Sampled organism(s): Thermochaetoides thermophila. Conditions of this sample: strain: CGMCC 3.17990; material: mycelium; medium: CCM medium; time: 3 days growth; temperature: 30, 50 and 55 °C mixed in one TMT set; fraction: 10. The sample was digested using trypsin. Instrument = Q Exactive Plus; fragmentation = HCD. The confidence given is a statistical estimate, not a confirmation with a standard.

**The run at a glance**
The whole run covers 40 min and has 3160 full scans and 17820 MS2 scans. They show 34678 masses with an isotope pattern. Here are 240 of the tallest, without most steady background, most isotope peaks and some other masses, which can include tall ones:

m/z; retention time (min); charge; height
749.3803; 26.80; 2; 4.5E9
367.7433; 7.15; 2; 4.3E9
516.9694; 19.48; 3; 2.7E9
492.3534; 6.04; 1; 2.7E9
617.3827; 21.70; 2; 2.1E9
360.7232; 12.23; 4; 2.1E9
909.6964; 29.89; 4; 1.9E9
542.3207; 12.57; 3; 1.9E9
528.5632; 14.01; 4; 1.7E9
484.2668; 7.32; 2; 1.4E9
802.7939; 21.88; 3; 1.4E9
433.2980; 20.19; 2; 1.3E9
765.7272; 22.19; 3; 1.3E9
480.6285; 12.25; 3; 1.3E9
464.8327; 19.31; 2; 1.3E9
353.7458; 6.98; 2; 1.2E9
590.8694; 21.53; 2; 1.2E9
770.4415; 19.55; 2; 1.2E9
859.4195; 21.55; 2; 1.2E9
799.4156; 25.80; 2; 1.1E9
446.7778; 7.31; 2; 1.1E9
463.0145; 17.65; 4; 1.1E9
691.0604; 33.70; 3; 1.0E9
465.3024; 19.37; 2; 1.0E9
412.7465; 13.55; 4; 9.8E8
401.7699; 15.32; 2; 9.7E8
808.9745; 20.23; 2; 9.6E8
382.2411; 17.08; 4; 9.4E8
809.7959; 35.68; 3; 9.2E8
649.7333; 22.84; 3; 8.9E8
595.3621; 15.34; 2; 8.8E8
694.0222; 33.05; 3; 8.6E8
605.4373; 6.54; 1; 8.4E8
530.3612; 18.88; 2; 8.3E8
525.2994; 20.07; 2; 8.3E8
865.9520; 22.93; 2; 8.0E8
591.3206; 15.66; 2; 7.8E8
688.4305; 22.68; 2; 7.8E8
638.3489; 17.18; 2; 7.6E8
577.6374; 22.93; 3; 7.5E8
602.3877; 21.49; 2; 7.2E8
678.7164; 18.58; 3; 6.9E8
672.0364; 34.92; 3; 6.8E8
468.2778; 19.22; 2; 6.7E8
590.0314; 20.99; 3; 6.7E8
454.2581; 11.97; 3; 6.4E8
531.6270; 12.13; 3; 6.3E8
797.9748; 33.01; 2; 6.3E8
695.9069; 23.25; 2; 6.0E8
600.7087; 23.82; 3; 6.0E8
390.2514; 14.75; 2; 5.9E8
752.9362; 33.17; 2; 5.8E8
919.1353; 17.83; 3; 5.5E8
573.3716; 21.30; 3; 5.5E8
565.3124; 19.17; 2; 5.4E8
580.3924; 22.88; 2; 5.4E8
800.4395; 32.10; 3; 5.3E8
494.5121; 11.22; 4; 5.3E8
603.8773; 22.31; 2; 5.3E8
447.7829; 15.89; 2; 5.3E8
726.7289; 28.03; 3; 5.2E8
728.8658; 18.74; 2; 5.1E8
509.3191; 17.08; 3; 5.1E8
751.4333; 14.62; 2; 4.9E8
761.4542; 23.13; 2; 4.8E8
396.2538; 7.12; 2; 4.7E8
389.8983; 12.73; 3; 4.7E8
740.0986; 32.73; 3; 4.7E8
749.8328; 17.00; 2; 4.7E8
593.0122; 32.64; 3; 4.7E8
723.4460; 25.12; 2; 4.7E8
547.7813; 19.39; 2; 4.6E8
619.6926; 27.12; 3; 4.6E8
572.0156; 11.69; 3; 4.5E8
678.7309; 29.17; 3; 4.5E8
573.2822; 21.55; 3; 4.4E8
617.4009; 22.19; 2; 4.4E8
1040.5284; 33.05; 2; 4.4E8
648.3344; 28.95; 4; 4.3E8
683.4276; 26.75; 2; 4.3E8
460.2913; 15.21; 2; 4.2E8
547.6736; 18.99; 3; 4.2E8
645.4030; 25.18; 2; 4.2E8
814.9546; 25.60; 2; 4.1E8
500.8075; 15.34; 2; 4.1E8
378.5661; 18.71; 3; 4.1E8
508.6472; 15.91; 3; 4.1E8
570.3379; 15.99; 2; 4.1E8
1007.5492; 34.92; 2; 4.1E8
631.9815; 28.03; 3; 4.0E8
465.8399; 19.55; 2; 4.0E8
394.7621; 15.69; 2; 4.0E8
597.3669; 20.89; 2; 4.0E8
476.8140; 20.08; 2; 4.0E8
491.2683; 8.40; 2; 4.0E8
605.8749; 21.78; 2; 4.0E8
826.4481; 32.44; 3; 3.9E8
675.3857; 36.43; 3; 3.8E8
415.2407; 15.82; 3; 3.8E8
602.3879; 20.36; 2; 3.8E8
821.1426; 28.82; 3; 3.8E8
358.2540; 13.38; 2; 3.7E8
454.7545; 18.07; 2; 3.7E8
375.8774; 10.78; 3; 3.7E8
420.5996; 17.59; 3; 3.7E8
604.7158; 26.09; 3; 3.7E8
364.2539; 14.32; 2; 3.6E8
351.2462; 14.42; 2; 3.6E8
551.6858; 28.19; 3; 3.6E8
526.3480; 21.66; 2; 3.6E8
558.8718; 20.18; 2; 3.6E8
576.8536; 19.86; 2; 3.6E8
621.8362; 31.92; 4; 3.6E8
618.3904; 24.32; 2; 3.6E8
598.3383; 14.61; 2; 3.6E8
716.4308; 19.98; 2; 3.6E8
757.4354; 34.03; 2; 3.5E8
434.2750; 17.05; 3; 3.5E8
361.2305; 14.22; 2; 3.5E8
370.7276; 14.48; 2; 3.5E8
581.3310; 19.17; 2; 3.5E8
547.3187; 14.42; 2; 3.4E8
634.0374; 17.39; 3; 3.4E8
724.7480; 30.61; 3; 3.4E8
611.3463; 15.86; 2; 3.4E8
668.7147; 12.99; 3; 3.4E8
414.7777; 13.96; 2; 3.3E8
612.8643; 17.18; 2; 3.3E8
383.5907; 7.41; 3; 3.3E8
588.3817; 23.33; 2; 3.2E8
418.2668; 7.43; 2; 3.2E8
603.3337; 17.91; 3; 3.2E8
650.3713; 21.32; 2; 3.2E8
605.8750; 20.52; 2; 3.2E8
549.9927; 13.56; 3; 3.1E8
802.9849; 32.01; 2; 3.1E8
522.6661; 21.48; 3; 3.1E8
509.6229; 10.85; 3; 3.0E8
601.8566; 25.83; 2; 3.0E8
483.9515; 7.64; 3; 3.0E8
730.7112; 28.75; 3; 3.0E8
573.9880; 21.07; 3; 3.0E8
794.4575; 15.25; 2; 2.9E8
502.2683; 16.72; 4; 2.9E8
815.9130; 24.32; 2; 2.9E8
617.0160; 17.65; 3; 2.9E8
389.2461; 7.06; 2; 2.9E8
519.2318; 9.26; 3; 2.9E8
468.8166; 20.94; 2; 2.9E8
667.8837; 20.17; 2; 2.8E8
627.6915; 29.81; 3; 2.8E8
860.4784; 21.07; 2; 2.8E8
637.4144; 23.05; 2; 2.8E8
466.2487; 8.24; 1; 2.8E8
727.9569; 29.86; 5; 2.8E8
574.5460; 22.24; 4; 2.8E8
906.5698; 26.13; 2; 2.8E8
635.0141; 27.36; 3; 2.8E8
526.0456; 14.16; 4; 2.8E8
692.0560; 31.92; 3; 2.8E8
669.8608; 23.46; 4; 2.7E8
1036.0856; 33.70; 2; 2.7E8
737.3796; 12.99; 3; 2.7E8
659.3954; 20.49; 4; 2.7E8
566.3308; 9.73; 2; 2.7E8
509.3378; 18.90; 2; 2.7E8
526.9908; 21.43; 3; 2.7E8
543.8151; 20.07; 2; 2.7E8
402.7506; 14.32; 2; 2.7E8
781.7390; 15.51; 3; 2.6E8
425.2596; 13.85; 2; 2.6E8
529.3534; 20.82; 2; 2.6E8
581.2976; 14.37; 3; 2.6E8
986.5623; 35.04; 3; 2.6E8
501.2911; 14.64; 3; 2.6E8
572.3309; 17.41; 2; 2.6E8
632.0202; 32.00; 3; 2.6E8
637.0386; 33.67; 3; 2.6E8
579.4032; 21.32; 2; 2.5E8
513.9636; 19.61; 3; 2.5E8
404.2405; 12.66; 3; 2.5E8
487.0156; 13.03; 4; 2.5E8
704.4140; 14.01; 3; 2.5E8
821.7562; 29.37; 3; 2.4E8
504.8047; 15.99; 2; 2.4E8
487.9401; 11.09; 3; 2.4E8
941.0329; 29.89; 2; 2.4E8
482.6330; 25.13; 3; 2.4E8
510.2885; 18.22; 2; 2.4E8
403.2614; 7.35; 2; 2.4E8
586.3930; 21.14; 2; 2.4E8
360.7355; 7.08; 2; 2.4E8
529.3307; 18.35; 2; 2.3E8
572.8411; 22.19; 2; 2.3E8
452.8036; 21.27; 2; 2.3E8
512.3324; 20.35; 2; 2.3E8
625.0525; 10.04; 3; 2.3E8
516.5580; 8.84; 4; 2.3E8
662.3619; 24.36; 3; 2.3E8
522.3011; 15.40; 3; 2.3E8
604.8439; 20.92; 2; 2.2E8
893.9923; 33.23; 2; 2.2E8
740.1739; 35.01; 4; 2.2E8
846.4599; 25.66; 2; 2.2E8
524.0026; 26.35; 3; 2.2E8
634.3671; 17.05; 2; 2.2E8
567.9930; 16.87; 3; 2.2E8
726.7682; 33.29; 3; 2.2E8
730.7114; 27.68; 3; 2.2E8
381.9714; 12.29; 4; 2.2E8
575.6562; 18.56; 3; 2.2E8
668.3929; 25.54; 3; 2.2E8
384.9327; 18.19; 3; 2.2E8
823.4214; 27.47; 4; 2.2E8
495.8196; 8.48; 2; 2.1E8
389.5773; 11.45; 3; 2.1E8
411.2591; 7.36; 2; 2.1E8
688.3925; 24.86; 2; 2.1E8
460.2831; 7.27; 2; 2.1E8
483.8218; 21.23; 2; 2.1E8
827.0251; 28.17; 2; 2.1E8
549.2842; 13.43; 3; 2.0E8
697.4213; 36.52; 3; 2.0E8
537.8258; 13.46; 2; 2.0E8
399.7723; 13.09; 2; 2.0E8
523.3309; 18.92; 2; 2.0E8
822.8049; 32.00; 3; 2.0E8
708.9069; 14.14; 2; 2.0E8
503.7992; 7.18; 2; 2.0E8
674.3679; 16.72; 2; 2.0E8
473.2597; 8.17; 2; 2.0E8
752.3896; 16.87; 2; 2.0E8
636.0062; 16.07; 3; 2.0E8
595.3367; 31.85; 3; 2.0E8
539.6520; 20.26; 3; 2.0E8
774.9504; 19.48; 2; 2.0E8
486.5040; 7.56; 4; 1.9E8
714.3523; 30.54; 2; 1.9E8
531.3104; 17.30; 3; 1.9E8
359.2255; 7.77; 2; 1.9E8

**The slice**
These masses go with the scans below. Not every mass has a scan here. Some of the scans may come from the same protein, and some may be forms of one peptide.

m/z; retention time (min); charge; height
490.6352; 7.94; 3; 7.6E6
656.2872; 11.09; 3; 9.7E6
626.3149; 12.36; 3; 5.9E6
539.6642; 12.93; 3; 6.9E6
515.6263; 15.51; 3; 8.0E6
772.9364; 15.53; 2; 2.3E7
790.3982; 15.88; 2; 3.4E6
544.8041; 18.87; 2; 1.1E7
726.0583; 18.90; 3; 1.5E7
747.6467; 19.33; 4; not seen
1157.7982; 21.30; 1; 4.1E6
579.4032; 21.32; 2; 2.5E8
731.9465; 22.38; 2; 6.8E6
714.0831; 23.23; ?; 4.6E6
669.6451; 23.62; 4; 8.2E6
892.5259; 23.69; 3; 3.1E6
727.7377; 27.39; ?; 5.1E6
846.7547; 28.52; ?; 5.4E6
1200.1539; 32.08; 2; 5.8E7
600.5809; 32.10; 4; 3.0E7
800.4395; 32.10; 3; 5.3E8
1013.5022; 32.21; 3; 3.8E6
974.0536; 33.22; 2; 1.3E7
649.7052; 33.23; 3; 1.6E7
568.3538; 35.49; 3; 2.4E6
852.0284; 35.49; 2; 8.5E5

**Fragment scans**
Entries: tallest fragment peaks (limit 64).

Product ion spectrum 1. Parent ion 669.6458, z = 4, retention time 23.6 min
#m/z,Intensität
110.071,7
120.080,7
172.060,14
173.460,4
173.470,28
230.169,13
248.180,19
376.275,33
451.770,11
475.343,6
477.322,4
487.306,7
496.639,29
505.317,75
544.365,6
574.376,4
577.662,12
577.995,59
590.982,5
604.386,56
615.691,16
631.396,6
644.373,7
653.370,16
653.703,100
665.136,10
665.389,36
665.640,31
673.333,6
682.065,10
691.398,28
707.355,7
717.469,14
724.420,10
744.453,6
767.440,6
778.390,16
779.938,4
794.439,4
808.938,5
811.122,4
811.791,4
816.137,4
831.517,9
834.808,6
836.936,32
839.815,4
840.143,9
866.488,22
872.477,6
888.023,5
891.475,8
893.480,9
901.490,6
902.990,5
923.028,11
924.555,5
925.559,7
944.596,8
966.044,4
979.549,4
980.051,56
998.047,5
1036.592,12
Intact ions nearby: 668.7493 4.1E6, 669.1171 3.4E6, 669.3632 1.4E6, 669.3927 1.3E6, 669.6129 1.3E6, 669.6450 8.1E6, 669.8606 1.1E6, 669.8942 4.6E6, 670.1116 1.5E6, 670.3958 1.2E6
ID: (+229.16)-EK(+229.16)ADK(+229.16)LDEDLNLVEK(+229.16), probability 0.99
From: Sorting nexin-4 (CTHT_0073420, G0SHU6, Chaetomium thermophilum)
Marked peaks: whole tag = 230.169, y1 = 376.275, b4²⁺ = 451.770, y2-H2O = 487.306, b7³⁺ = 496.639, y2 = 505.317, b9³⁺ = 577.995, y3 = 604.386, b10³⁺ = 615.691, b11³⁺ = 653.703, prec-H2O⁴⁺ = 665.136, prec-NH3⁴⁺ = 665.389, prec-NH3⁴⁺ iso1 = 665.640, b12³⁺ = 691.398, y4 = 717.469, b13³⁺ = 724.420, b7²⁺ = 744.453, b14³⁺ = 767.440, y5 = 831.517, b9²⁺ = 866.488, b10²⁺ = 923.028, y6 = 944.596, b11²⁺ = 980.051, b12²⁺ = 1036.592

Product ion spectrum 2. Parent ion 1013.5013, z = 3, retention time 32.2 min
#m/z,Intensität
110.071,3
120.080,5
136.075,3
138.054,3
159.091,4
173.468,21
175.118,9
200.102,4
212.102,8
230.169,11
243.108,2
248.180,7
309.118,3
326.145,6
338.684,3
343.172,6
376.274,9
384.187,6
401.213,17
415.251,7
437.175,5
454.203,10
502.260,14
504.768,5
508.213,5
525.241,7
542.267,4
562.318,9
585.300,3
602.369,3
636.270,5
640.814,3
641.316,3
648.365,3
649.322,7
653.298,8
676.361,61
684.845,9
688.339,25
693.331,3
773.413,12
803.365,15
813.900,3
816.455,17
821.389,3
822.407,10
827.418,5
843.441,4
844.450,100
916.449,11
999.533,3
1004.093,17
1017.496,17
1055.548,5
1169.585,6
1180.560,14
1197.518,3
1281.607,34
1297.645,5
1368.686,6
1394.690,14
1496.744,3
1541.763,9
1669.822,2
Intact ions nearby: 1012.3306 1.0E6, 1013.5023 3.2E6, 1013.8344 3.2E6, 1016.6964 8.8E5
ID: (+229.16)-GQFNPAPNNQAQFITYTIDWTPER with an M+1 precursor, probability 0.99
From: Crh-like protein (CTHT_0057720, G0SCM1, Chaetomium thermophilum)
Marked peaks: imm(F) = 120.080, imm(Y) = 136.075, imm(W) = 159.091, y1 = 175.118, int. QA = 200.102, int. NP = 212.102, whole tag = 230.169, int. NQ = 243.108, int. PNN = 326.145, y3-NH3 = 384.187, y3 = 401.213, b2 = 415.251, int. PNNQ = 454.203, y4 = 502.260, int. PNNQA = 525.241, b3 = 562.318, a4 = 648.365, int. PNNQAQ = 653.298, b4 = 676.361, y5 = 688.339, b5 = 773.413, y6 = 803.365, a6 = 816.455, b6-NH3 = 827.418, b6 = 844.450, y7 = 916.449, y8 = 1017.496, b8 = 1055.548, b9 = 1169.585, y9 = 1180.560, y10 = 1281.607, b10 = 1297.645, b11 = 1368.686, y11 = 1394.690, b12 = 1496.744, y12 = 1541.763, y13 = 1669.822

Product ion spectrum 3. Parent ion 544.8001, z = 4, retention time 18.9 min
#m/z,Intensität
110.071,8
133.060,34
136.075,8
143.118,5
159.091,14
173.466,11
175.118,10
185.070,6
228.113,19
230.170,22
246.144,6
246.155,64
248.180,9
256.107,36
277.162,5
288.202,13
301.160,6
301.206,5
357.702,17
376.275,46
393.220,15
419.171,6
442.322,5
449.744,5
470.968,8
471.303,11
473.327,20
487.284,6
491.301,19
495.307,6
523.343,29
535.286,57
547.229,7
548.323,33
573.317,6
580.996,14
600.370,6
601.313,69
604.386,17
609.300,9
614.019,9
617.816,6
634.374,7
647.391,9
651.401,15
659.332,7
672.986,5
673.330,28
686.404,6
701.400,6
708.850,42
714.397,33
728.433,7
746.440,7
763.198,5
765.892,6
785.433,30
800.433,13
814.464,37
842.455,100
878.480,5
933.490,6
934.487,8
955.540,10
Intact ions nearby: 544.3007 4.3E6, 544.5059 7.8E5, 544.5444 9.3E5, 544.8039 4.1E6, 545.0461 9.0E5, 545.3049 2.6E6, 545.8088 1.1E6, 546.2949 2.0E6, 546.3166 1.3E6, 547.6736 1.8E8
ID: (+229.16)-TIAYAESHDQALVGDK(+229.16), probability 0.90
From: 1,4-alpha-glucan-branching enzyme (CTHT_0006230, G0RYC8, Chaetomium thermophilum)
Marked peaks: imm(H) = 110.071, imm(Y) = 136.075, whole tag = 230.170, y2²⁺ = 246.155, y1 = 376.275, y2 = 491.301, y3 = 548.323, b9²⁺ = 609.300, y4 = 647.391, b10²⁺ = 673.330, b11²⁺ = 708.850, b6 = 878.480

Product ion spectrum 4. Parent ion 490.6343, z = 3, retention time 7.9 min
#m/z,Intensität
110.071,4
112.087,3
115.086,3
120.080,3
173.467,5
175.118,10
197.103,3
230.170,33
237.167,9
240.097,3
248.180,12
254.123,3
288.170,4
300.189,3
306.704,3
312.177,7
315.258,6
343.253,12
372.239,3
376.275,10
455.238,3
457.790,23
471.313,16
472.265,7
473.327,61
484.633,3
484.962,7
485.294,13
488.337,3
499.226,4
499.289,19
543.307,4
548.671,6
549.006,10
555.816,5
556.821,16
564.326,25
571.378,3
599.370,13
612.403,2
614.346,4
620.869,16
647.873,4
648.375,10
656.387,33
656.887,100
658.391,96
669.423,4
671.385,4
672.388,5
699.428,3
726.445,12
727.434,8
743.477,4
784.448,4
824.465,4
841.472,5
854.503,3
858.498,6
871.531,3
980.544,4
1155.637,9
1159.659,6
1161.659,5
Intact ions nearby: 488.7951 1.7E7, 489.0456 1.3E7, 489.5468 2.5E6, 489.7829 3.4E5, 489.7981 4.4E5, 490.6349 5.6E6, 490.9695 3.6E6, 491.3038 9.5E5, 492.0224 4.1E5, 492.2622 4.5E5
ID: (+229.16)-IQQQGGRPK(+229.16), probability 0.99
From: Endoplasmic reticulum junction formation protein lunapark (CTHT_0011300, G0S0U8, Chaetomium thermophilum)
Marked peaks: imm(R-NH3) = 112.087, whole tag = 230.170, y2²⁺ = 237.167, y3-NH3²⁺ = 306.704, a1 = 315.258, b1 = 343.253, y5²⁺ = 372.239, y1 = 376.275, b2 = 471.313, y2 = 473.327, prec-H2O³⁺ = 484.633, prec-NH3³⁺ = 484.962, b7²⁺ = 499.289, y8-NH3²⁺ = 555.816, y8²⁺ = 564.326, a3 = 571.378, b3 = 599.370, y3-NH3 = 612.403, y4-NH3 = 669.423, y5-NH3 = 726.445, b4 = 727.434, y5 = 743.477, b5 = 784.448, b6 = 841.472, y6-NH3 = 854.503, y6 = 871.531, b7-NH3 = 980.544

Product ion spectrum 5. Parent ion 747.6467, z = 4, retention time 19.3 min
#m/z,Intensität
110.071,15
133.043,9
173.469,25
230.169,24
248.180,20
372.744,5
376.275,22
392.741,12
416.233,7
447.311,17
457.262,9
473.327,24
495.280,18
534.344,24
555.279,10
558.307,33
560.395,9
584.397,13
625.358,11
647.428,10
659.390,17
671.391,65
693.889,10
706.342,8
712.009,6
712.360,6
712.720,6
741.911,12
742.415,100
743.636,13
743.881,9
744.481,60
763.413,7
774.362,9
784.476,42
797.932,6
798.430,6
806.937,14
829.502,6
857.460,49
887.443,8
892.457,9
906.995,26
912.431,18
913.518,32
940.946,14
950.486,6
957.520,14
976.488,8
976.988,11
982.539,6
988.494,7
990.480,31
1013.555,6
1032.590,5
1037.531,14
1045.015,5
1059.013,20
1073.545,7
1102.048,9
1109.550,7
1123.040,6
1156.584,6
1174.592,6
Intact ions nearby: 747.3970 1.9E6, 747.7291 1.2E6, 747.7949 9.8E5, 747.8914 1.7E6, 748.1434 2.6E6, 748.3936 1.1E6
ID: (+229.16)-VGGDILEC(+57.02)TVTEPHK(+229.16)ENDGTK(+229.16) with an M+1 precursor, probability 0.99
From: Sorting nexin-4 (CTHT_0073420, G0SHU6, Chaetomium thermophilum)
Marked peaks: imm(H) = 110.071, imm(C(cam)) = 133.043, whole tag = 230.169, y1 = 376.275, y9³⁺ = 495.280, y3 = 534.344, b4 = 558.307, y7²⁺ = 625.358, b5 = 671.391, y8²⁺ = 693.889, y9²⁺ = 742.415, y5 = 763.413, b6 = 784.476, y10-H2O²⁺ = 797.932, y10-NH3²⁺ = 798.430, y10²⁺ = 806.937, y11²⁺ = 857.460, y6 = 892.457, y12²⁺ = 906.995, b7 = 913.518, int. PHK(+229.16)END = 950.486, y13²⁺ = 957.520, y14²⁺ = 1037.531, b8 = 1073.545, y15²⁺ = 1102.048, b9-H2O = 1156.584, b9 = 1174.592

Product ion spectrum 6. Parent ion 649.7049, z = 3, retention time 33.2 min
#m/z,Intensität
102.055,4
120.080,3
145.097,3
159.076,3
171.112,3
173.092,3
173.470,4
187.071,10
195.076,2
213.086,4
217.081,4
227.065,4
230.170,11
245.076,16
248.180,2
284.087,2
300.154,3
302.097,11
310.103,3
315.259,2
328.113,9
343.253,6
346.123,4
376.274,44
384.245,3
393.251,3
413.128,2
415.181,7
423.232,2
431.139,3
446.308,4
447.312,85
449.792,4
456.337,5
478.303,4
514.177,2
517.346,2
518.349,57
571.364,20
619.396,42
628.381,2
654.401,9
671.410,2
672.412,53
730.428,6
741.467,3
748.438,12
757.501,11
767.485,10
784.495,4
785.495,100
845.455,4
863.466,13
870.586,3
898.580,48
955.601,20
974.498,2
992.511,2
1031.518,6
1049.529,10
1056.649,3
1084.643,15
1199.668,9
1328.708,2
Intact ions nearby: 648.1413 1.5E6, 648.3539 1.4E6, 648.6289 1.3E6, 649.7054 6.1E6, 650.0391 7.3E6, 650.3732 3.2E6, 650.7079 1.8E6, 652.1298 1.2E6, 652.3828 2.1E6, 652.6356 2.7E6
ID: (+229.16)-ILDTLLGEDETAAK(+229.16), probability 0.99
From: Endoplasmic reticulum junction formation protein lunapark (CTHT_0011300, G0S0U8, Chaetomium thermophilum)
Marked peaks: imm(E) = 102.055, int. TA-CO = 145.097, int. GE-CO = 159.076, int. LG = 171.112, int. TA = 173.092, int. GE = 187.071, int. DT = 217.081, int. ED-H2O = 227.065, whole tag = 230.170, int. ED = 245.076, int. GED-H2O = 284.087, int. LGE = 300.154, int. GED = 302.097, a1 = 315.259, int. DET-H2O = 328.113, b1 = 343.253, int. DET = 346.123, y1 = 376.274, int. LGED = 415.181, y6-H2O²⁺ = 423.232, int. GEDE = 431.139, y2 = 447.312, b2 = 456.337, y3 = 518.349, b3 = 571.364, y4 = 619.396, b4-H2O = 654.401, b4 = 672.412, y5-H2O = 730.428, y5 = 748.438, a5 = 757.501, b5-H2O = 767.485, b5 = 785.495, y6-H2O = 845.455, y6 = 863.466, a6 = 870.586, b6 = 898.580, b7 = 955.601, y7-H2O = 974.498, y7 = 992.511, y8-H2O = 1031.518, y8 = 1049.529, a8 = 1056.649, b8 = 1084.643, b9 = 1199.668, b10 = 1328.708

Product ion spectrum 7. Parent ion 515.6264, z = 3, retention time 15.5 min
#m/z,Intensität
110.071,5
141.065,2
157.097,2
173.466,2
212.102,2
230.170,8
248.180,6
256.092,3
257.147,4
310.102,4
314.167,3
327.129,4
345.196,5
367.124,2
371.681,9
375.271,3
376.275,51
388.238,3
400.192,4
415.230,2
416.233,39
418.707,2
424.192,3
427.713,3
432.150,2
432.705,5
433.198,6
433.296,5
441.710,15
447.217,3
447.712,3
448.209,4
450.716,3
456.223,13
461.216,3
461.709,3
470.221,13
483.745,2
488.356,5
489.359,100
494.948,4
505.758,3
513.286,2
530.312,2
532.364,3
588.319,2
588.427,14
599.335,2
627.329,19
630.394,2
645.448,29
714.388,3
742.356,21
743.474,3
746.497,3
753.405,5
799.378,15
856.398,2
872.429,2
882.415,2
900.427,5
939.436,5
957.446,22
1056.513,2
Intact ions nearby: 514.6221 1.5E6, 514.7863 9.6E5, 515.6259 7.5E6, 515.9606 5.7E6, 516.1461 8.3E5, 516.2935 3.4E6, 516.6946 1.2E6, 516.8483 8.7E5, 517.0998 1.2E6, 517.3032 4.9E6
ID: (+229.16)-DAPNDGTGVLK(+229.16), probability 0.99
From: 1,4-alpha-glucan-branching enzyme (CTHT_0006230, G0RYC8, Chaetomium thermophilum)
Marked peaks: int. GV = 157.097, int. PN = 212.102, whole tag = 230.170, int. PND = 327.129, b1 = 345.196, y1 = 376.275, a2 = 388.238, b2 = 416.233, y2 = 489.359, b3 = 513.286, y3 = 588.427, a4 = 599.335, b4 = 627.329, y4 = 645.448, b5 = 742.356, y5 = 746.497, b6 = 799.378, a7 = 872.429, b7-H2O = 882.415, b7 = 900.427, b8-H2O = 939.436, b8 = 957.446, b9 = 1056.513

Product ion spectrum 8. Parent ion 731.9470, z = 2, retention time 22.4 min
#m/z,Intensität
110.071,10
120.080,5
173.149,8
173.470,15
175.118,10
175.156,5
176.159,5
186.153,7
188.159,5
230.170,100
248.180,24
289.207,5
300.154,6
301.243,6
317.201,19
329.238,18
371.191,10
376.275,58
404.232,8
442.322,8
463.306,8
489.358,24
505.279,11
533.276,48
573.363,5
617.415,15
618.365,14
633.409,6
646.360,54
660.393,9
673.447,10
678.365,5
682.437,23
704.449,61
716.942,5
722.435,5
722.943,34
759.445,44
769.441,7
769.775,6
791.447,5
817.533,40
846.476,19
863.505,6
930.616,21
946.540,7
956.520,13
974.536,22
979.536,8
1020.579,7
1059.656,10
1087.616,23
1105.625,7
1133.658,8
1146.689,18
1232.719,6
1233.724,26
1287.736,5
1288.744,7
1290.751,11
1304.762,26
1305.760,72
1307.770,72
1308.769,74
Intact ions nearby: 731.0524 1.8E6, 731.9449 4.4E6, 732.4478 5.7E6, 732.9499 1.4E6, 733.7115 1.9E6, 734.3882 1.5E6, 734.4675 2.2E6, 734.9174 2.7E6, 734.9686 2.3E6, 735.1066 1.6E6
ID: (+229.16)-SSEIISQLK(+229.16), probability 0.99
From: E3 ubiquitin protein ligase (CTHT_0025710, G0S619, Chaetomium thermophilum)
Marked peaks: whole tag = 230.170, a1 = 289.207, b1 = 317.201, y1 = 376.275, b2 = 404.232, y2 = 489.358, a3 = 505.279, b3 = 533.276, y3 = 617.415, a4 = 618.365, b4 = 646.360, y4 = 704.449, prec-H2O²⁺ = 722.943, b5 = 759.445, y5 = 817.533, b6 = 846.476, y6 = 930.616, a7 = 946.540, b7-H2O = 956.520, b7 = 974.536, y7 = 1059.656, b8 = 1087.616, y8 = 1146.689

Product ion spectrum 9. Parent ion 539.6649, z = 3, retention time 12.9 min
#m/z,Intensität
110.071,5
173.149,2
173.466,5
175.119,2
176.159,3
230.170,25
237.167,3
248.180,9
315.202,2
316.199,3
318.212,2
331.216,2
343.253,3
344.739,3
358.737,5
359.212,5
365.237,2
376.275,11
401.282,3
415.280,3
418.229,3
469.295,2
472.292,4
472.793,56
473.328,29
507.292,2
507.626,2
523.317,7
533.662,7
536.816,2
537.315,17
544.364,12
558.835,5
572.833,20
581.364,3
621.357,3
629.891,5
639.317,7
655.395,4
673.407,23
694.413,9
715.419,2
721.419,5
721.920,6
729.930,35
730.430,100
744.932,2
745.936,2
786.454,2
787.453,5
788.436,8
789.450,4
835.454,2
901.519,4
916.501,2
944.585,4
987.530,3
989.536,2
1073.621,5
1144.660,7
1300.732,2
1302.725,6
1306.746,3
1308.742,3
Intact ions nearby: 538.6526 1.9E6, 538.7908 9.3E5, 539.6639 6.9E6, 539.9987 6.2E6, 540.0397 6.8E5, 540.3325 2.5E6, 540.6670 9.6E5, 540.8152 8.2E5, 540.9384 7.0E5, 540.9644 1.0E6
ID: (+229.16)-EK(+229.16)LDEAPK(+229.16), probability 0.99
From: Protein CMS1 (CSM1, G0S1B3, Chaetomium thermophilum)
Marked peaks: whole tag = 230.170, y2²⁺ = 237.167, a1 = 331.216, b2²⁺ = 358.737, b1 = 359.212, y1 = 376.275, b3²⁺ = 415.280, b4²⁺ = 472.793, y2 = 473.328, prec-H2O³⁺ = 533.662, b5²⁺ = 537.315, y3 = 544.364, b6²⁺ = 572.833, b7²⁺ = 621.357, y7²⁺ = 629.891, y4-H2O = 655.395, y4 = 673.407, int. K(+229.16)LDE = 715.419, y5 = 788.436, y6 = 901.519, b4 = 944.585, b5 = 1073.621, b6 = 1144.660

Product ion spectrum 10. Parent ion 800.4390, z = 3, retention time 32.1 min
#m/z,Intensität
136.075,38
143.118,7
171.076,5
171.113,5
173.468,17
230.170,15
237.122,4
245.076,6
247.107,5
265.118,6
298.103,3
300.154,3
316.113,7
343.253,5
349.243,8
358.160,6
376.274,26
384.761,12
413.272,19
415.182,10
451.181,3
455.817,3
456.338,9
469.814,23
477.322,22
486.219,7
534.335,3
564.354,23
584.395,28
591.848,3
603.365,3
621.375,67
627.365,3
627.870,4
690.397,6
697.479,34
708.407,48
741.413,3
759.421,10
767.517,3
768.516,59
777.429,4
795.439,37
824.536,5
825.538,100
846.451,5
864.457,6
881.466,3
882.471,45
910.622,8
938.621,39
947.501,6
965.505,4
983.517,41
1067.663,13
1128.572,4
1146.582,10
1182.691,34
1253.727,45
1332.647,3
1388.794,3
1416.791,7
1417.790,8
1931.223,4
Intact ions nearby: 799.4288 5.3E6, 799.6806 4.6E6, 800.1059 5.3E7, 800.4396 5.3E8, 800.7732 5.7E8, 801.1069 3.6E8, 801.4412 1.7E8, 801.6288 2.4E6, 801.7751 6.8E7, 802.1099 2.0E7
ID: (+229.16)-LLQLAGIEDAYTSSSGSTK(+229.16), probability 0.99
From: Small ribosomal subunit protein uS5 (CTHT_0047910, G0SAV4, Chaetomium thermophilum)
Marked peaks: imm(Y) = 136.075, int. GI-CO = 143.118, int. GI = 171.113, whole tag = 230.170, int. YT-CO = 237.122, int. ED = 245.076, int. YT-H2O = 247.107, int. YT = 265.118, int. EDA-H2O = 298.103, int. GIE = 300.154, int. EDA = 316.113, b1 = 343.253, int. IED = 358.160, y1 = 376.274, int. GIED = 415.182, int. DAYT = 451.181, b2 = 456.338, y2 = 477.322, y3 = 564.354, b3 = 584.395, y4-H2O = 603.365, y4 = 621.375, y5-H2O = 690.397, b4 = 697.479, y5 = 708.407, b5 = 768.516, y6-H2O = 777.429, y6 = 795.439, b6 = 825.538, y7-H2O = 864.457, y7 = 882.471, a7 = 910.622, b7 = 938.621, y8-H2O = 965.505, y8 = 983.517, b8 = 1067.663, y9-H2O = 1128.572, y9 = 1146.582, b9 = 1182.691, b10 = 1253.727, y11 = 1332.647, a11 = 1388.794, b11 = 1416.791, b11 iso1 = 1417.790

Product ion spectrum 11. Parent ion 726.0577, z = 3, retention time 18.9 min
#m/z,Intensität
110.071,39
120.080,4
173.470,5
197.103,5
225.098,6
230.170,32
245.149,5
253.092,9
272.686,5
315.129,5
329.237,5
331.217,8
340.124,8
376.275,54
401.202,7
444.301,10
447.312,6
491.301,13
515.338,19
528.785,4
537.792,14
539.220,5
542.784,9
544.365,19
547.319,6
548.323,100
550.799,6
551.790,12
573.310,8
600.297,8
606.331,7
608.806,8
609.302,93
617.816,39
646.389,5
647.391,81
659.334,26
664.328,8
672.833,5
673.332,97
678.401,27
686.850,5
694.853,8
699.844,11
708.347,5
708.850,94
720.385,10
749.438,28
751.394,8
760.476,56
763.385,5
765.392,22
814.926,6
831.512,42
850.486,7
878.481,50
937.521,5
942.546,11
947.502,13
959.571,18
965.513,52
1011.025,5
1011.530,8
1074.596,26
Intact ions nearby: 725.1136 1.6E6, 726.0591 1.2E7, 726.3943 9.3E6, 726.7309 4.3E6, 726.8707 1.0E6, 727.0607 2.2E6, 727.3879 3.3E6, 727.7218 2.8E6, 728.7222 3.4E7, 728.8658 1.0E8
Same neutral mass as scan 3, at another charge and at about the same time. Recurring here: scan 3's b6, b9²⁺, b10²⁺, b11²⁺, y1, y2, y3 and y4.
ID: (+229.16)-TIAYAESHDQALVGDK(+229.16), probability 0.99
From: 1,4-alpha-glucan-branching enzyme (CTHT_0006230, G0RYC8, Chaetomium thermophilum)
Marked peaks: imm(H) = 110.071, int. SH-CO = 197.103, int. SH = 225.098, whole tag = 230.170, int. HD = 253.092, int. DQA = 315.129, b1 = 331.217, int. SHD = 340.124, y1 = 376.275, b2 = 444.301, y2 = 491.301, b3 = 515.338, b8-H2O²⁺ = 542.784, y3 = 548.323, b8²⁺ = 551.790, b9-H2O²⁺ = 600.297, y9²⁺ = 606.331, b9²⁺ = 609.302, y4 = 647.391, b10-H2O²⁺ = 664.328, b10²⁺ = 673.332, b4 = 678.401, b11-H2O²⁺ = 699.844, b11²⁺ = 708.850, prec-NH3³⁺ = 720.385, b5 = 749.438, y5 = 760.476, b12²⁺ = 765.392, b13²⁺ = 814.926, y6 = 831.512, a6 = 850.486, b6 = 878.481, a7 = 937.521, y7-NH3 = 942.546, b7-H2O = 947.502, y7 = 959.571, b7 = 965.513, y8 = 1074.596

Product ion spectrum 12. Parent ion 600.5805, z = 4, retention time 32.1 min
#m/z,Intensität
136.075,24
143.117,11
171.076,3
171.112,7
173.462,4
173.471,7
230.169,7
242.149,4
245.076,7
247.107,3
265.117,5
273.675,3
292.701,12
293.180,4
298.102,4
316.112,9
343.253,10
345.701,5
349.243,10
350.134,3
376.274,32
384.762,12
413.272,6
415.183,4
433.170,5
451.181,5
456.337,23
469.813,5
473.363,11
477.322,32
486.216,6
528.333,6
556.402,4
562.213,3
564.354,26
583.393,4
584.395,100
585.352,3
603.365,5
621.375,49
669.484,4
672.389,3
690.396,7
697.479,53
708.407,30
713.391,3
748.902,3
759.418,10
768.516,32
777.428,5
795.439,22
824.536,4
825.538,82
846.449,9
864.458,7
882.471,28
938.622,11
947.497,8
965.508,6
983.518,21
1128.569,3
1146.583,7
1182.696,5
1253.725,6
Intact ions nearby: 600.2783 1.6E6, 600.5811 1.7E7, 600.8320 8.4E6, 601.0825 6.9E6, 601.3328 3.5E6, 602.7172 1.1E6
The same neutral mass as scan 10, in a different charge state and at about the same time. Recurring here: that scan's y2, y3, y4, y5, y6, y7, y8 and y9.
ID: (+229.16)-LLQLAGIEDAYTSSSGSTK(+229.16), probability 0.99
From: Small ribosomal subunit protein uS5 (CTHT_0047910, G0SAV4, Chaetomium thermophilum)
Marked peaks: imm(Y) = 136.075, int. GI-CO = 143.117, int. GI = 171.112, whole tag = 230.169, int. LQ = 242.149, int. ED = 245.076, int. YT-H2O = 247.107, int. YT = 265.117, y3-H2O²⁺ = 273.675, int. EDA-H2O = 298.102, int. EDA = 316.112, b1 = 343.253, y5-H2O²⁺ = 345.701, int. DAY = 350.134, y1 = 376.274, int. GIED = 415.183, int. DAYT = 451.181, b2 = 456.337, y2 = 477.322, a3 = 556.402, y3 = 564.354, b3 = 584.395, y4-H2O = 603.365, y4 = 621.375, a4 = 669.484, y5-H2O = 690.396, b4 = 697.479, y5 = 708.407, b5 = 768.516, y6-H2O = 777.428, y6 = 795.439, b6 = 825.538, y7-H2O = 864.458, y7 = 882.471, b7 = 938.622, y8-H2O = 965.508, y8 = 983.518, y9-H2O = 1128.569, y9 = 1146.583, b9 = 1182.696, b10 = 1253.725

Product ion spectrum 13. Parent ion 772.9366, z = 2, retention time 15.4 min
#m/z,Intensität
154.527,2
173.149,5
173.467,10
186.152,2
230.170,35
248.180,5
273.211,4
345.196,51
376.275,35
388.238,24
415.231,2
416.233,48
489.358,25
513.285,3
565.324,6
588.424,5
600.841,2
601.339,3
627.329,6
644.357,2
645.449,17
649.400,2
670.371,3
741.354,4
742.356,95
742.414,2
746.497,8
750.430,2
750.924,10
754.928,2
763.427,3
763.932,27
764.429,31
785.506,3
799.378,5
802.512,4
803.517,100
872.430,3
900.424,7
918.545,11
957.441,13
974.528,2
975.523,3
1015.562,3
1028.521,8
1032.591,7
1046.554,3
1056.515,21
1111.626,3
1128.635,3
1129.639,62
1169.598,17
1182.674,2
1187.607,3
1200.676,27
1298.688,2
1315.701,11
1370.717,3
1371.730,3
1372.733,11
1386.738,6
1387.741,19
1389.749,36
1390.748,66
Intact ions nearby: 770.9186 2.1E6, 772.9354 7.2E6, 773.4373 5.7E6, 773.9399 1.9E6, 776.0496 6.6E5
Same neutral mass as scan 7, at another charge and at about the same time. Recurring here: that scan's b7, b8, b9, y1, y2, y3, y4 and y5.
ID: (+229.16)-DAPNDGTGVLK(+229.16), probability 0.99
From: 1,4-alpha-glucan-branching enzyme (CTHT_0006230, G0RYC8, Chaetomium thermophilum)
Marked peaks: whole tag = 230.170, b1 = 345.196, y1 = 376.275, a2 = 388.238, b2 = 416.233, y2 = 489.358, b3 = 513.285, y9²⁺ = 565.324, y3 = 588.424, y10²⁺ = 600.841, y10²⁺ iso1 = 601.339, b4 = 627.329, y4 = 645.449, b5 = 742.356, y5 = 746.497, prec-H2O²⁺ = 763.932, prec-NH3²⁺ = 764.429, y6-H2O = 785.506, b6 = 799.378, y6 = 803.517, a7 = 872.430, b7 = 900.424, y7 = 918.545, b8 = 957.441, y8-NH3 = 1015.562, a9 = 1028.521, y8 = 1032.591, b9 = 1056.515, y9-H2O = 1111.626, y9 = 1129.639, b10 = 1169.598, y10-H2O = 1182.674, y10 = 1200.676

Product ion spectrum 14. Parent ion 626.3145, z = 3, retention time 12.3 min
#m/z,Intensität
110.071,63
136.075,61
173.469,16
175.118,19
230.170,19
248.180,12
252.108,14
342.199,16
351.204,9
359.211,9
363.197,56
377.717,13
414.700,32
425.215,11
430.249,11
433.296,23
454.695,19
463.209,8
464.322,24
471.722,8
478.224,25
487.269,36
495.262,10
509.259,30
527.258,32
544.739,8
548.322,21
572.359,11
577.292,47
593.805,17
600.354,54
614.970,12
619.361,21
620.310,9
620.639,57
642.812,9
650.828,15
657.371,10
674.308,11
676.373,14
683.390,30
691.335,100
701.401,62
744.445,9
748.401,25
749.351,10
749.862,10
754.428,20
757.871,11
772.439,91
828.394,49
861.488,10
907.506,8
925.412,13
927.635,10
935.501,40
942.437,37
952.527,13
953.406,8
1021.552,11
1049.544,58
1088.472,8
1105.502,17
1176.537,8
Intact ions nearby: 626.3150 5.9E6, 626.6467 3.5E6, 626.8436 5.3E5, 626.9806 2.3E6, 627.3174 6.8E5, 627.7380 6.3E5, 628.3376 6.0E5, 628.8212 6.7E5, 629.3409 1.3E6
ID: (+229.16)-EAGLTAYNHNVDTSR, probability 0.99
From: biotin synthase (CTHT_0019570, G0S341, Chaetomium thermophilum)
Marked peaks: imm(H) = 110.071, imm(Y) = 136.075, y1 = 175.118, whole tag = 230.170, int. NH = 252.108, b1 = 359.211, y3 = 363.197, y7²⁺ = 414.700, b2 = 430.249, y8-NH3²⁺ = 463.209, y8²⁺ = 471.722, y4 = 478.224, b3 = 487.269, y9-NH3²⁺ = 544.739, a4 = 572.359, y5 = 577.292, b9²⁺ = 593.805, b4 = 600.354, prec-H2O³⁺ = 620.310, prec-NH3³⁺ = 620.639, b10²⁺ = 650.828, y6-NH3 = 674.308, b5-H2O = 683.390, y6 = 691.335, b5 = 701.401, a6 = 744.445, b6-H2O = 754.428, b12²⁺ = 757.871, b6 = 772.439, y7 = 828.394, a7 = 907.506, y8-NH3 = 925.412, b7 = 935.501, y8 = 942.437, a8 = 1021.552, b8 = 1049.544, y9-NH3 = 1088.472, y9 = 1105.502, y10 = 1176.537

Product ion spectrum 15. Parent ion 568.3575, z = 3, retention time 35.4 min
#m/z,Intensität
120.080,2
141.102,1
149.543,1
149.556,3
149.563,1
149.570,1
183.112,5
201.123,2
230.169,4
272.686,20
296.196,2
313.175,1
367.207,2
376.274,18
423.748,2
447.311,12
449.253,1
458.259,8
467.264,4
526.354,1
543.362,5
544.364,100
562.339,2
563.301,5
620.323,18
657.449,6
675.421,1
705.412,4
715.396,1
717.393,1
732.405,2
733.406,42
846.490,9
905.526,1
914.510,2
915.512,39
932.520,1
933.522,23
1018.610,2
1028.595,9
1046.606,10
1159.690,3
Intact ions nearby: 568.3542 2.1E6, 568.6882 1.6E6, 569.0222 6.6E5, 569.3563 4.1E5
ID: (+229.16)-AFDGLLSLIPAK(+229.16), probability 0.90
From: Uncharacterized protein (CTHT_0017370, G0S2I7, Chaetomium thermophilum)
Marked peaks: imm(F) = 120.080, int. LS-H2O = 183.112, int. LS = 201.123, whole tag = 230.169, y3²⁺ = 272.686, y1 = 376.274, y2 = 447.311, y3-H2O = 526.354, y3 = 544.364, b3 = 563.301, b4 = 620.323, y4 = 657.449, a5 = 705.412, b5-H2O = 715.396, b5 = 733.406, b6 = 846.490, a7 = 905.526, b7-H2O = 915.512, b7 = 933.522, a8 = 1018.610, b8-H2O = 1028.595, b8 = 1046.606, b9 = 1159.690

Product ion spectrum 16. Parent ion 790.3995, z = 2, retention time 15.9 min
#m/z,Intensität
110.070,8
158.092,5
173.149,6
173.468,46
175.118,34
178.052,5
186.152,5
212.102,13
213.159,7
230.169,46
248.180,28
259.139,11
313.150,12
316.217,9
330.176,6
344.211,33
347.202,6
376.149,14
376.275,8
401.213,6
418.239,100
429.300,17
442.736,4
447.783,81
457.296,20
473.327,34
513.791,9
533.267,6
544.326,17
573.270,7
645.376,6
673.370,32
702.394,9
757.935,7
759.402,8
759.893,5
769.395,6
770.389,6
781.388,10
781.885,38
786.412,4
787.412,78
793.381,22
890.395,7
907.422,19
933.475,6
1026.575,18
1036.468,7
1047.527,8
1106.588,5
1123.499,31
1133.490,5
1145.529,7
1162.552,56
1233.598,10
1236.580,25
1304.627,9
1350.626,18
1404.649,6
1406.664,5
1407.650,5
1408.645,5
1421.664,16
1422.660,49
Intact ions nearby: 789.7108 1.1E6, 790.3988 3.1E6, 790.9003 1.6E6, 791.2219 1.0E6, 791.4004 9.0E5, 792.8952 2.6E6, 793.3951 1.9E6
ID: (+229.16)-NLSENPYDAATR, probability 0.99
From: Putative ubiquitin binding protein (CTHT_0004050, G0RZS8, Chaetomium thermophilum)
Marked peaks: y1-NH3 = 158.092, y1 = 175.118, int. NP = 212.102, whole tag = 230.169, y2-NH3 = 259.139, a1 = 316.217, y3-NH3 = 330.176, b1 = 344.211, y3 = 347.202, int. PYD = 376.149, y4-NH3 = 401.213, y4 = 418.239, a2 = 429.300, b2 = 457.296, y5 = 533.267, b3 = 544.326, a4 = 645.376, b4 = 673.370, b5-H2O = 769.395, b5-NH3 = 770.389, prec-H2O²⁺ = 781.388, prec-NH3²⁺ = 781.885, b5 = 787.412, y7 = 793.381, y8-NH3 = 890.395, y8 = 907.422, y9 = 1036.468, b7 = 1047.527, y10 = 1123.499, b8-NH3 = 1145.529, b8 = 1162.552, b9 = 1233.598, y11 = 1236.580, b10 = 1304.627

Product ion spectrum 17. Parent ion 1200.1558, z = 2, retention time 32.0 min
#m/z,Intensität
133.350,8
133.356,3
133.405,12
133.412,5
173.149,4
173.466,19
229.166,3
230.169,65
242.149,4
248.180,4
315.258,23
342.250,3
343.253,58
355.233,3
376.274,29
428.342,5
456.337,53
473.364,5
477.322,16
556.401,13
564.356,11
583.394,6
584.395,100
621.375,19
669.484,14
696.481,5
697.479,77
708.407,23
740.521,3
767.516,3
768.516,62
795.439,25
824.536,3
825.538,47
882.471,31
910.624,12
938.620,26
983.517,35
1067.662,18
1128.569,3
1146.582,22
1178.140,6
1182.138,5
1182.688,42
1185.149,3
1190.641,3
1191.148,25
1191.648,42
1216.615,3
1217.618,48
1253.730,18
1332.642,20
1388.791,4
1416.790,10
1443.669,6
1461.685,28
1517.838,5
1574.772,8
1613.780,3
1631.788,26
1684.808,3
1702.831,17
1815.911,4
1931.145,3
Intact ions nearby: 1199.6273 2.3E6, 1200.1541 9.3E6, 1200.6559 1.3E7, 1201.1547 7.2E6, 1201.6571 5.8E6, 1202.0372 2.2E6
The same neutral mass as scan 10, at another charge and at about the same time. Recurring here: scan 10's y3, y4, y5, y6, y7, y8, y9 and y11.
ID: (+229.16)-LLQLAGIEDAYTSSSGSTK(+229.16), probability 0.99
From: Small ribosomal subunit protein uS5 (CTHT_0047910, G0SAV4, Chaetomium thermophilum)
Marked peaks: whole tag = 230.169, int. LQ = 242.149, a1 = 315.258, b1 = 343.253, int. LQL = 355.233, y1 = 376.274, a2 = 428.342, b2 = 456.337, y2 = 477.322, a3 = 556.401, y3 = 564.356, b3 = 584.395, y4 = 621.375, a4 = 669.484, b4 = 697.479, y5 = 708.407, a5 = 740.521, b5 = 768.516, y6 = 795.439, b6 = 825.538, y7 = 882.471, a7 = 910.624, b7 = 938.620, y8 = 983.517, b8 = 1067.662, y9-H2O = 1128.569, y9 = 1146.582, b9 = 1182.688, prec-H2O²⁺ = 1191.148, prec-NH3²⁺ = 1191.648, y10 = 1217.618, b10 = 1253.730, y11 = 1332.642, a11 = 1388.791, b11 = 1416.790, y12-H2O = 1443.669, y12 = 1461.685, b12 = 1517.838, y13 = 1574.772, y14-H2O = 1613.780, y14 = 1631.788, y15-H2O = 1684.808, y15 = 1702.831, y16 = 1815.911

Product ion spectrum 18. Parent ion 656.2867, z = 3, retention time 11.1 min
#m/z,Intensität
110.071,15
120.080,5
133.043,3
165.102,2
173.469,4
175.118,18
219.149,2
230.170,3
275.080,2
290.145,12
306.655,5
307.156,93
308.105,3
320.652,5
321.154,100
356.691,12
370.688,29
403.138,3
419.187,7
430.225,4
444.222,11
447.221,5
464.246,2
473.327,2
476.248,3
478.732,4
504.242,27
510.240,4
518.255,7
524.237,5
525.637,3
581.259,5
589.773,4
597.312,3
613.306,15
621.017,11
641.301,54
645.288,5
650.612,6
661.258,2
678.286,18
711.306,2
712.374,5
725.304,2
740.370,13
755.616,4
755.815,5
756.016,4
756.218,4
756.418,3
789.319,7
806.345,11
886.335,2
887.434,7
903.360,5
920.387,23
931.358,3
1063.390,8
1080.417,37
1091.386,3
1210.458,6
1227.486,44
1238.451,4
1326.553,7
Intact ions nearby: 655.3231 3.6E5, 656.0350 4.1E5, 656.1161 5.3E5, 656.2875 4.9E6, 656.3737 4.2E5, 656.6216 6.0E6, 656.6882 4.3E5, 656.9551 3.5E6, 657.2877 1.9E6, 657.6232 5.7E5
ID: (+229.16)-GC(+57.02)GHVFC(+57.02)NQC(+57.02)VEDR, probability 0.99
From: E3 ubiquitin protein ligase (CTHT_0025710, G0S619, Chaetomium thermophilum)
Marked peaks: imm(H) = 110.071, imm(F) = 120.080, imm(C(cam)) = 133.043, y1 = 175.118, whole tag = 230.170, int. C(+57.02)N = 275.080, y2 = 290.145, int. FC(+57.02) = 308.105, b4²⁺ = 321.154, b5²⁺ = 370.688, int. C(+57.02)NQ = 403.138, y3 = 419.187, b6²⁺ = 444.222, b2 = 447.221, a3 = 476.248, b3 = 504.242, y4 = 518.255, b7²⁺ = 524.237, b8²⁺ = 581.259, a4 = 613.306, b4 = 641.301, b9²⁺ = 645.288, prec-NH3³⁺ = 650.612, y5-NH3 = 661.258, y5 = 678.286, a5 = 712.374, b10²⁺ = 725.304, b5 = 740.370, y6-NH3 = 789.319, y6 = 806.345, b6 = 887.434, y7-NH3 = 903.360, y7 = 920.387, y8-NH3 = 1063.390, y8 = 1080.417, y9-NH3 = 1210.458, y9 = 1227.486, y10 = 1326.553

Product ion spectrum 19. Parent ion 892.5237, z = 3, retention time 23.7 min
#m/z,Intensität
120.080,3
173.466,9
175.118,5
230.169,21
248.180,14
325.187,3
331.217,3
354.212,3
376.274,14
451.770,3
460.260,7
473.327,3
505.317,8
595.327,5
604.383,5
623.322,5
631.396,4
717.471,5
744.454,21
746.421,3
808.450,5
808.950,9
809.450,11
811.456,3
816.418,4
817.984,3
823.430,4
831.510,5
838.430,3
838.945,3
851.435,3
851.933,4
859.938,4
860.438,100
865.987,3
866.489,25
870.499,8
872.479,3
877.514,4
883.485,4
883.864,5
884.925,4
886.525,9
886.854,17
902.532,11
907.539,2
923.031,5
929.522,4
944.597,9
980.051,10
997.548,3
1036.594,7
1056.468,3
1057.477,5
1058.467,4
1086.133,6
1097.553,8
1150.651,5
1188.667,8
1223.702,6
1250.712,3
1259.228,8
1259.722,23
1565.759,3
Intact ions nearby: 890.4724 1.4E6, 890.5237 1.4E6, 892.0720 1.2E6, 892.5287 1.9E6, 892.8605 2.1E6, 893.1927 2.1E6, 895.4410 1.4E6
The same neutral mass as scan 1, at another charge and at about the same time. The peaks in common include scan 1's b11²⁺, b12²⁺, y1, y2, y3, y4, y5 and y6.
ID: (+229.16)-EK(+229.16)ADK(+229.16)LDEDLNLVEK(+229.16), probability 0.98
From: Sorting nexin-4 (CTHT_0073420, G0SHU6, Chaetomium thermophilum)
Marked peaks: whole tag = 230.169, a1 = 331.217, y1 = 376.274, b4²⁺ = 451.770, y2 = 505.317, y3 = 604.383, y4 = 717.471, b7²⁺ = 744.454, y5 = 831.510, b9²⁺ = 866.489, prec-H2O³⁺ = 886.525, prec-NH3³⁺ = 886.854, b4 = 902.532, b10²⁺ = 923.031, y6 = 944.597, b11²⁺ = 980.051, b12²⁺ = 1036.594, b13²⁺ = 1086.133, b14²⁺ = 1150.651, y8 = 1188.667

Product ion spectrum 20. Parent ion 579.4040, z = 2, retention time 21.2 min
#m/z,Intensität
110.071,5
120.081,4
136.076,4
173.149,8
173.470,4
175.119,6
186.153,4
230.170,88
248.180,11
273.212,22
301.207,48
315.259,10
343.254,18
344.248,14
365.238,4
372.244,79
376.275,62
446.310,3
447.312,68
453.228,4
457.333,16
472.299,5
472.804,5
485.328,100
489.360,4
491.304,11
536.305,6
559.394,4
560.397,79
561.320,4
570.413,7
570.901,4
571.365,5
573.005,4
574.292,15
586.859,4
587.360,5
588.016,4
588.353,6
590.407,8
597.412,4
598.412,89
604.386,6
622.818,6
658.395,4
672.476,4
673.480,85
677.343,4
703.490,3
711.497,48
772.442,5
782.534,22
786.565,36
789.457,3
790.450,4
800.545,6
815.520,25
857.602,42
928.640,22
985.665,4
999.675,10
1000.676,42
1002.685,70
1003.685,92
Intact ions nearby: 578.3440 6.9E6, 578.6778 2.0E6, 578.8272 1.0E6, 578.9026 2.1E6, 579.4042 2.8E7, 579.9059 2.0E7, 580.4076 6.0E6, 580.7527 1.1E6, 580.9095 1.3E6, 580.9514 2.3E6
ID: (+229.16)-AAIIIAK(+229.16), probability 0.99
From: Small ribosomal subunit protein uS5 (CTHT_0047910, G0SAV4, Chaetomium thermophilum)
Marked peaks: whole tag = 230.170, a1 = 273.212, b1 = 301.207, a2 = 344.248, b2 = 372.244, y1 = 376.275, y2 = 447.312, a3 = 457.333, b3 = 485.328, y3 = 560.397, a4 = 570.413, b4 = 598.412, y4 = 673.480, b5 = 711.497, b6 = 782.534, y5 = 786.565, y6 = 857.602

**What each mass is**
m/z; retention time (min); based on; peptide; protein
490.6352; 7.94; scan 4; (+229.16)-IQQQGGRPK(+229.16); Endoplasmic reticulum junction formation protein lunapark (G0S0U8)
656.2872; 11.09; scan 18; (+229.16)-GC(+57.02)GHVFC(+57.02)NQC(+57.02)VEDR; E3 ubiquitin protein ligase (G0S619)
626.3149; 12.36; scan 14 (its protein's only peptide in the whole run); (+229.16)-EAGLTAYNHNVDTSR; biotin synthase (G0S341) (rests on one peptide)
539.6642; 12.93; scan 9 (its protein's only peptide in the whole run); (+229.16)-EK(+229.16)LDEAPK(+229.16); CSM1 (rests on one peptide)
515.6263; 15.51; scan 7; (+229.16)-DAPNDGTGVLK(+229.16); 1,4-alpha-glucan-branching enzyme (G0RYC8)
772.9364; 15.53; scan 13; (+229.16)-DAPNDGTGVLK(+229.16); 1,4-alpha-glucan-branching enzyme (G0RYC8)
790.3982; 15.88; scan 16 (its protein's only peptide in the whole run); (+229.16)-NLSENPYDAATR; Putative ubiquitin binding protein (G0RZS8) (rests on one peptide)
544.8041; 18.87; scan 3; (+229.16)-TIAYAESHDQALVGDK(+229.16); 1,4-alpha-glucan-branching enzyme (G0RYC8)
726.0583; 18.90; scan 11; (+229.16)-TIAYAESHDQALVGDK(+229.16); 1,4-alpha-glucan-branching enzyme (G0RYC8)
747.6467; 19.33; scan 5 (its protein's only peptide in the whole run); (+229.16)-VGGDILEC(+57.02)TVTEPHK(+229.16)ENDGTK(+229.16) with an M+1 precursor; Sorting nexin-4 (G0SHU6) (rests on one peptide)
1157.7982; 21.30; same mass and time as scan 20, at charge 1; (+229.16)-AAIIIAK(+229.16); Small ribosomal subunit protein uS5 (G0SAV4)
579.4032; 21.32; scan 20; (+229.16)-AAIIIAK(+229.16); Small ribosomal subunit protein uS5 (G0SAV4)
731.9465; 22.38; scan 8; (+229.16)-SSEIISQLK(+229.16); E3 ubiquitin protein ligase (G0S619)
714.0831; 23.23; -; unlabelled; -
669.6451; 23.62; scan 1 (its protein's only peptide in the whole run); (+229.16)-EK(+229.16)ADK(+229.16)LDEDLNLVEK(+229.16); Sorting nexin-4 (G0SHU6) (rests on one peptide)
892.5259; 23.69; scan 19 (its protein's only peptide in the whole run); (+229.16)-EK(+229.16)ADK(+229.16)LDEDLNLVEK(+229.16); Sorting nexin-4 (G0SHU6) (rests on one peptide)
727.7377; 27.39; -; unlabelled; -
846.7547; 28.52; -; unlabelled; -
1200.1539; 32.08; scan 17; (+229.16)-LLQLAGIEDAYTSSSGSTK(+229.16); Small ribosomal subunit protein uS5 (G0SAV4)
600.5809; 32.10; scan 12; (+229.16)-LLQLAGIEDAYTSSSGSTK(+229.16); Small ribosomal subunit protein uS5 (G0SAV4)
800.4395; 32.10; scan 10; (+229.16)-LLQLAGIEDAYTSSSGSTK(+229.16); Small ribosomal subunit protein uS5 (G0SAV4)
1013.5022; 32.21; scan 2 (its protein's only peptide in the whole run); (+229.16)-GQFNPAPNNQAQFITYTIDWTPER with an M+1 precursor; Crh-like protein (G0SCM1) (rests on one peptide)
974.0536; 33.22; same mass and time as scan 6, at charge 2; (+229.16)-ILDTLLGEDETAAK(+229.16); Endoplasmic reticulum junction formation protein lunapark (G0S0U8)
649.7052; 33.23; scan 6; (+229.16)-ILDTLLGEDETAAK(+229.16); Endoplasmic reticulum junction formation protein lunapark (G0S0U8)
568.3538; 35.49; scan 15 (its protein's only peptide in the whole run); (+229.16)-AFDGLLSLIPAK(+229.16); Uncharacterized protein (G0S2I7) (rests on one peptide)
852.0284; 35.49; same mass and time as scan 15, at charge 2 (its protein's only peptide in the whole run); (+229.16)-AFDGLLSLIPAK(+229.16); Uncharacterized protein (G0S2I7) (rests on one peptide)

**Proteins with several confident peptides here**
- Scans 1, 5 and 19: 2 peptides of Sorting nexin-4 (CTHT_0073420, G0SHU6, Chaetomium thermophilum). These scans cover residues 57-77 and 237-251 of its 487 residues.
- Scans 3, 7, 11 and 13: 2 peptides of 1,4-alpha-glucan-branching enzyme (CTHT_0006230, G0RYC8, Chaetomium thermophilum). These scans cover residues 9-19 and 483-498 of its 716 residues.
- Scans 4 and 6: 2 peptides of Endoplasmic reticulum junction formation protein lunapark (CTHT_0011300, G0S0U8, Chaetomium thermophilum). These scans cover residues 161-169 and 255-268 of its 371 residues.
- Scans 8 and 18: 2 peptides of E3 ubiquitin protein ligase (CTHT_0025710, G0S619, Chaetomium thermophilum). These scans cover residues 523-531 and 663-676 of its 701 residues.
- Scans 10, 12, 17 and 20: 2 peptides of Small ribosomal subunit protein uS5 (CTHT_0047910, G0SAV4, Chaetomium thermophilum). These scans cover residues 135-141 and 195-213 of its 263 residues.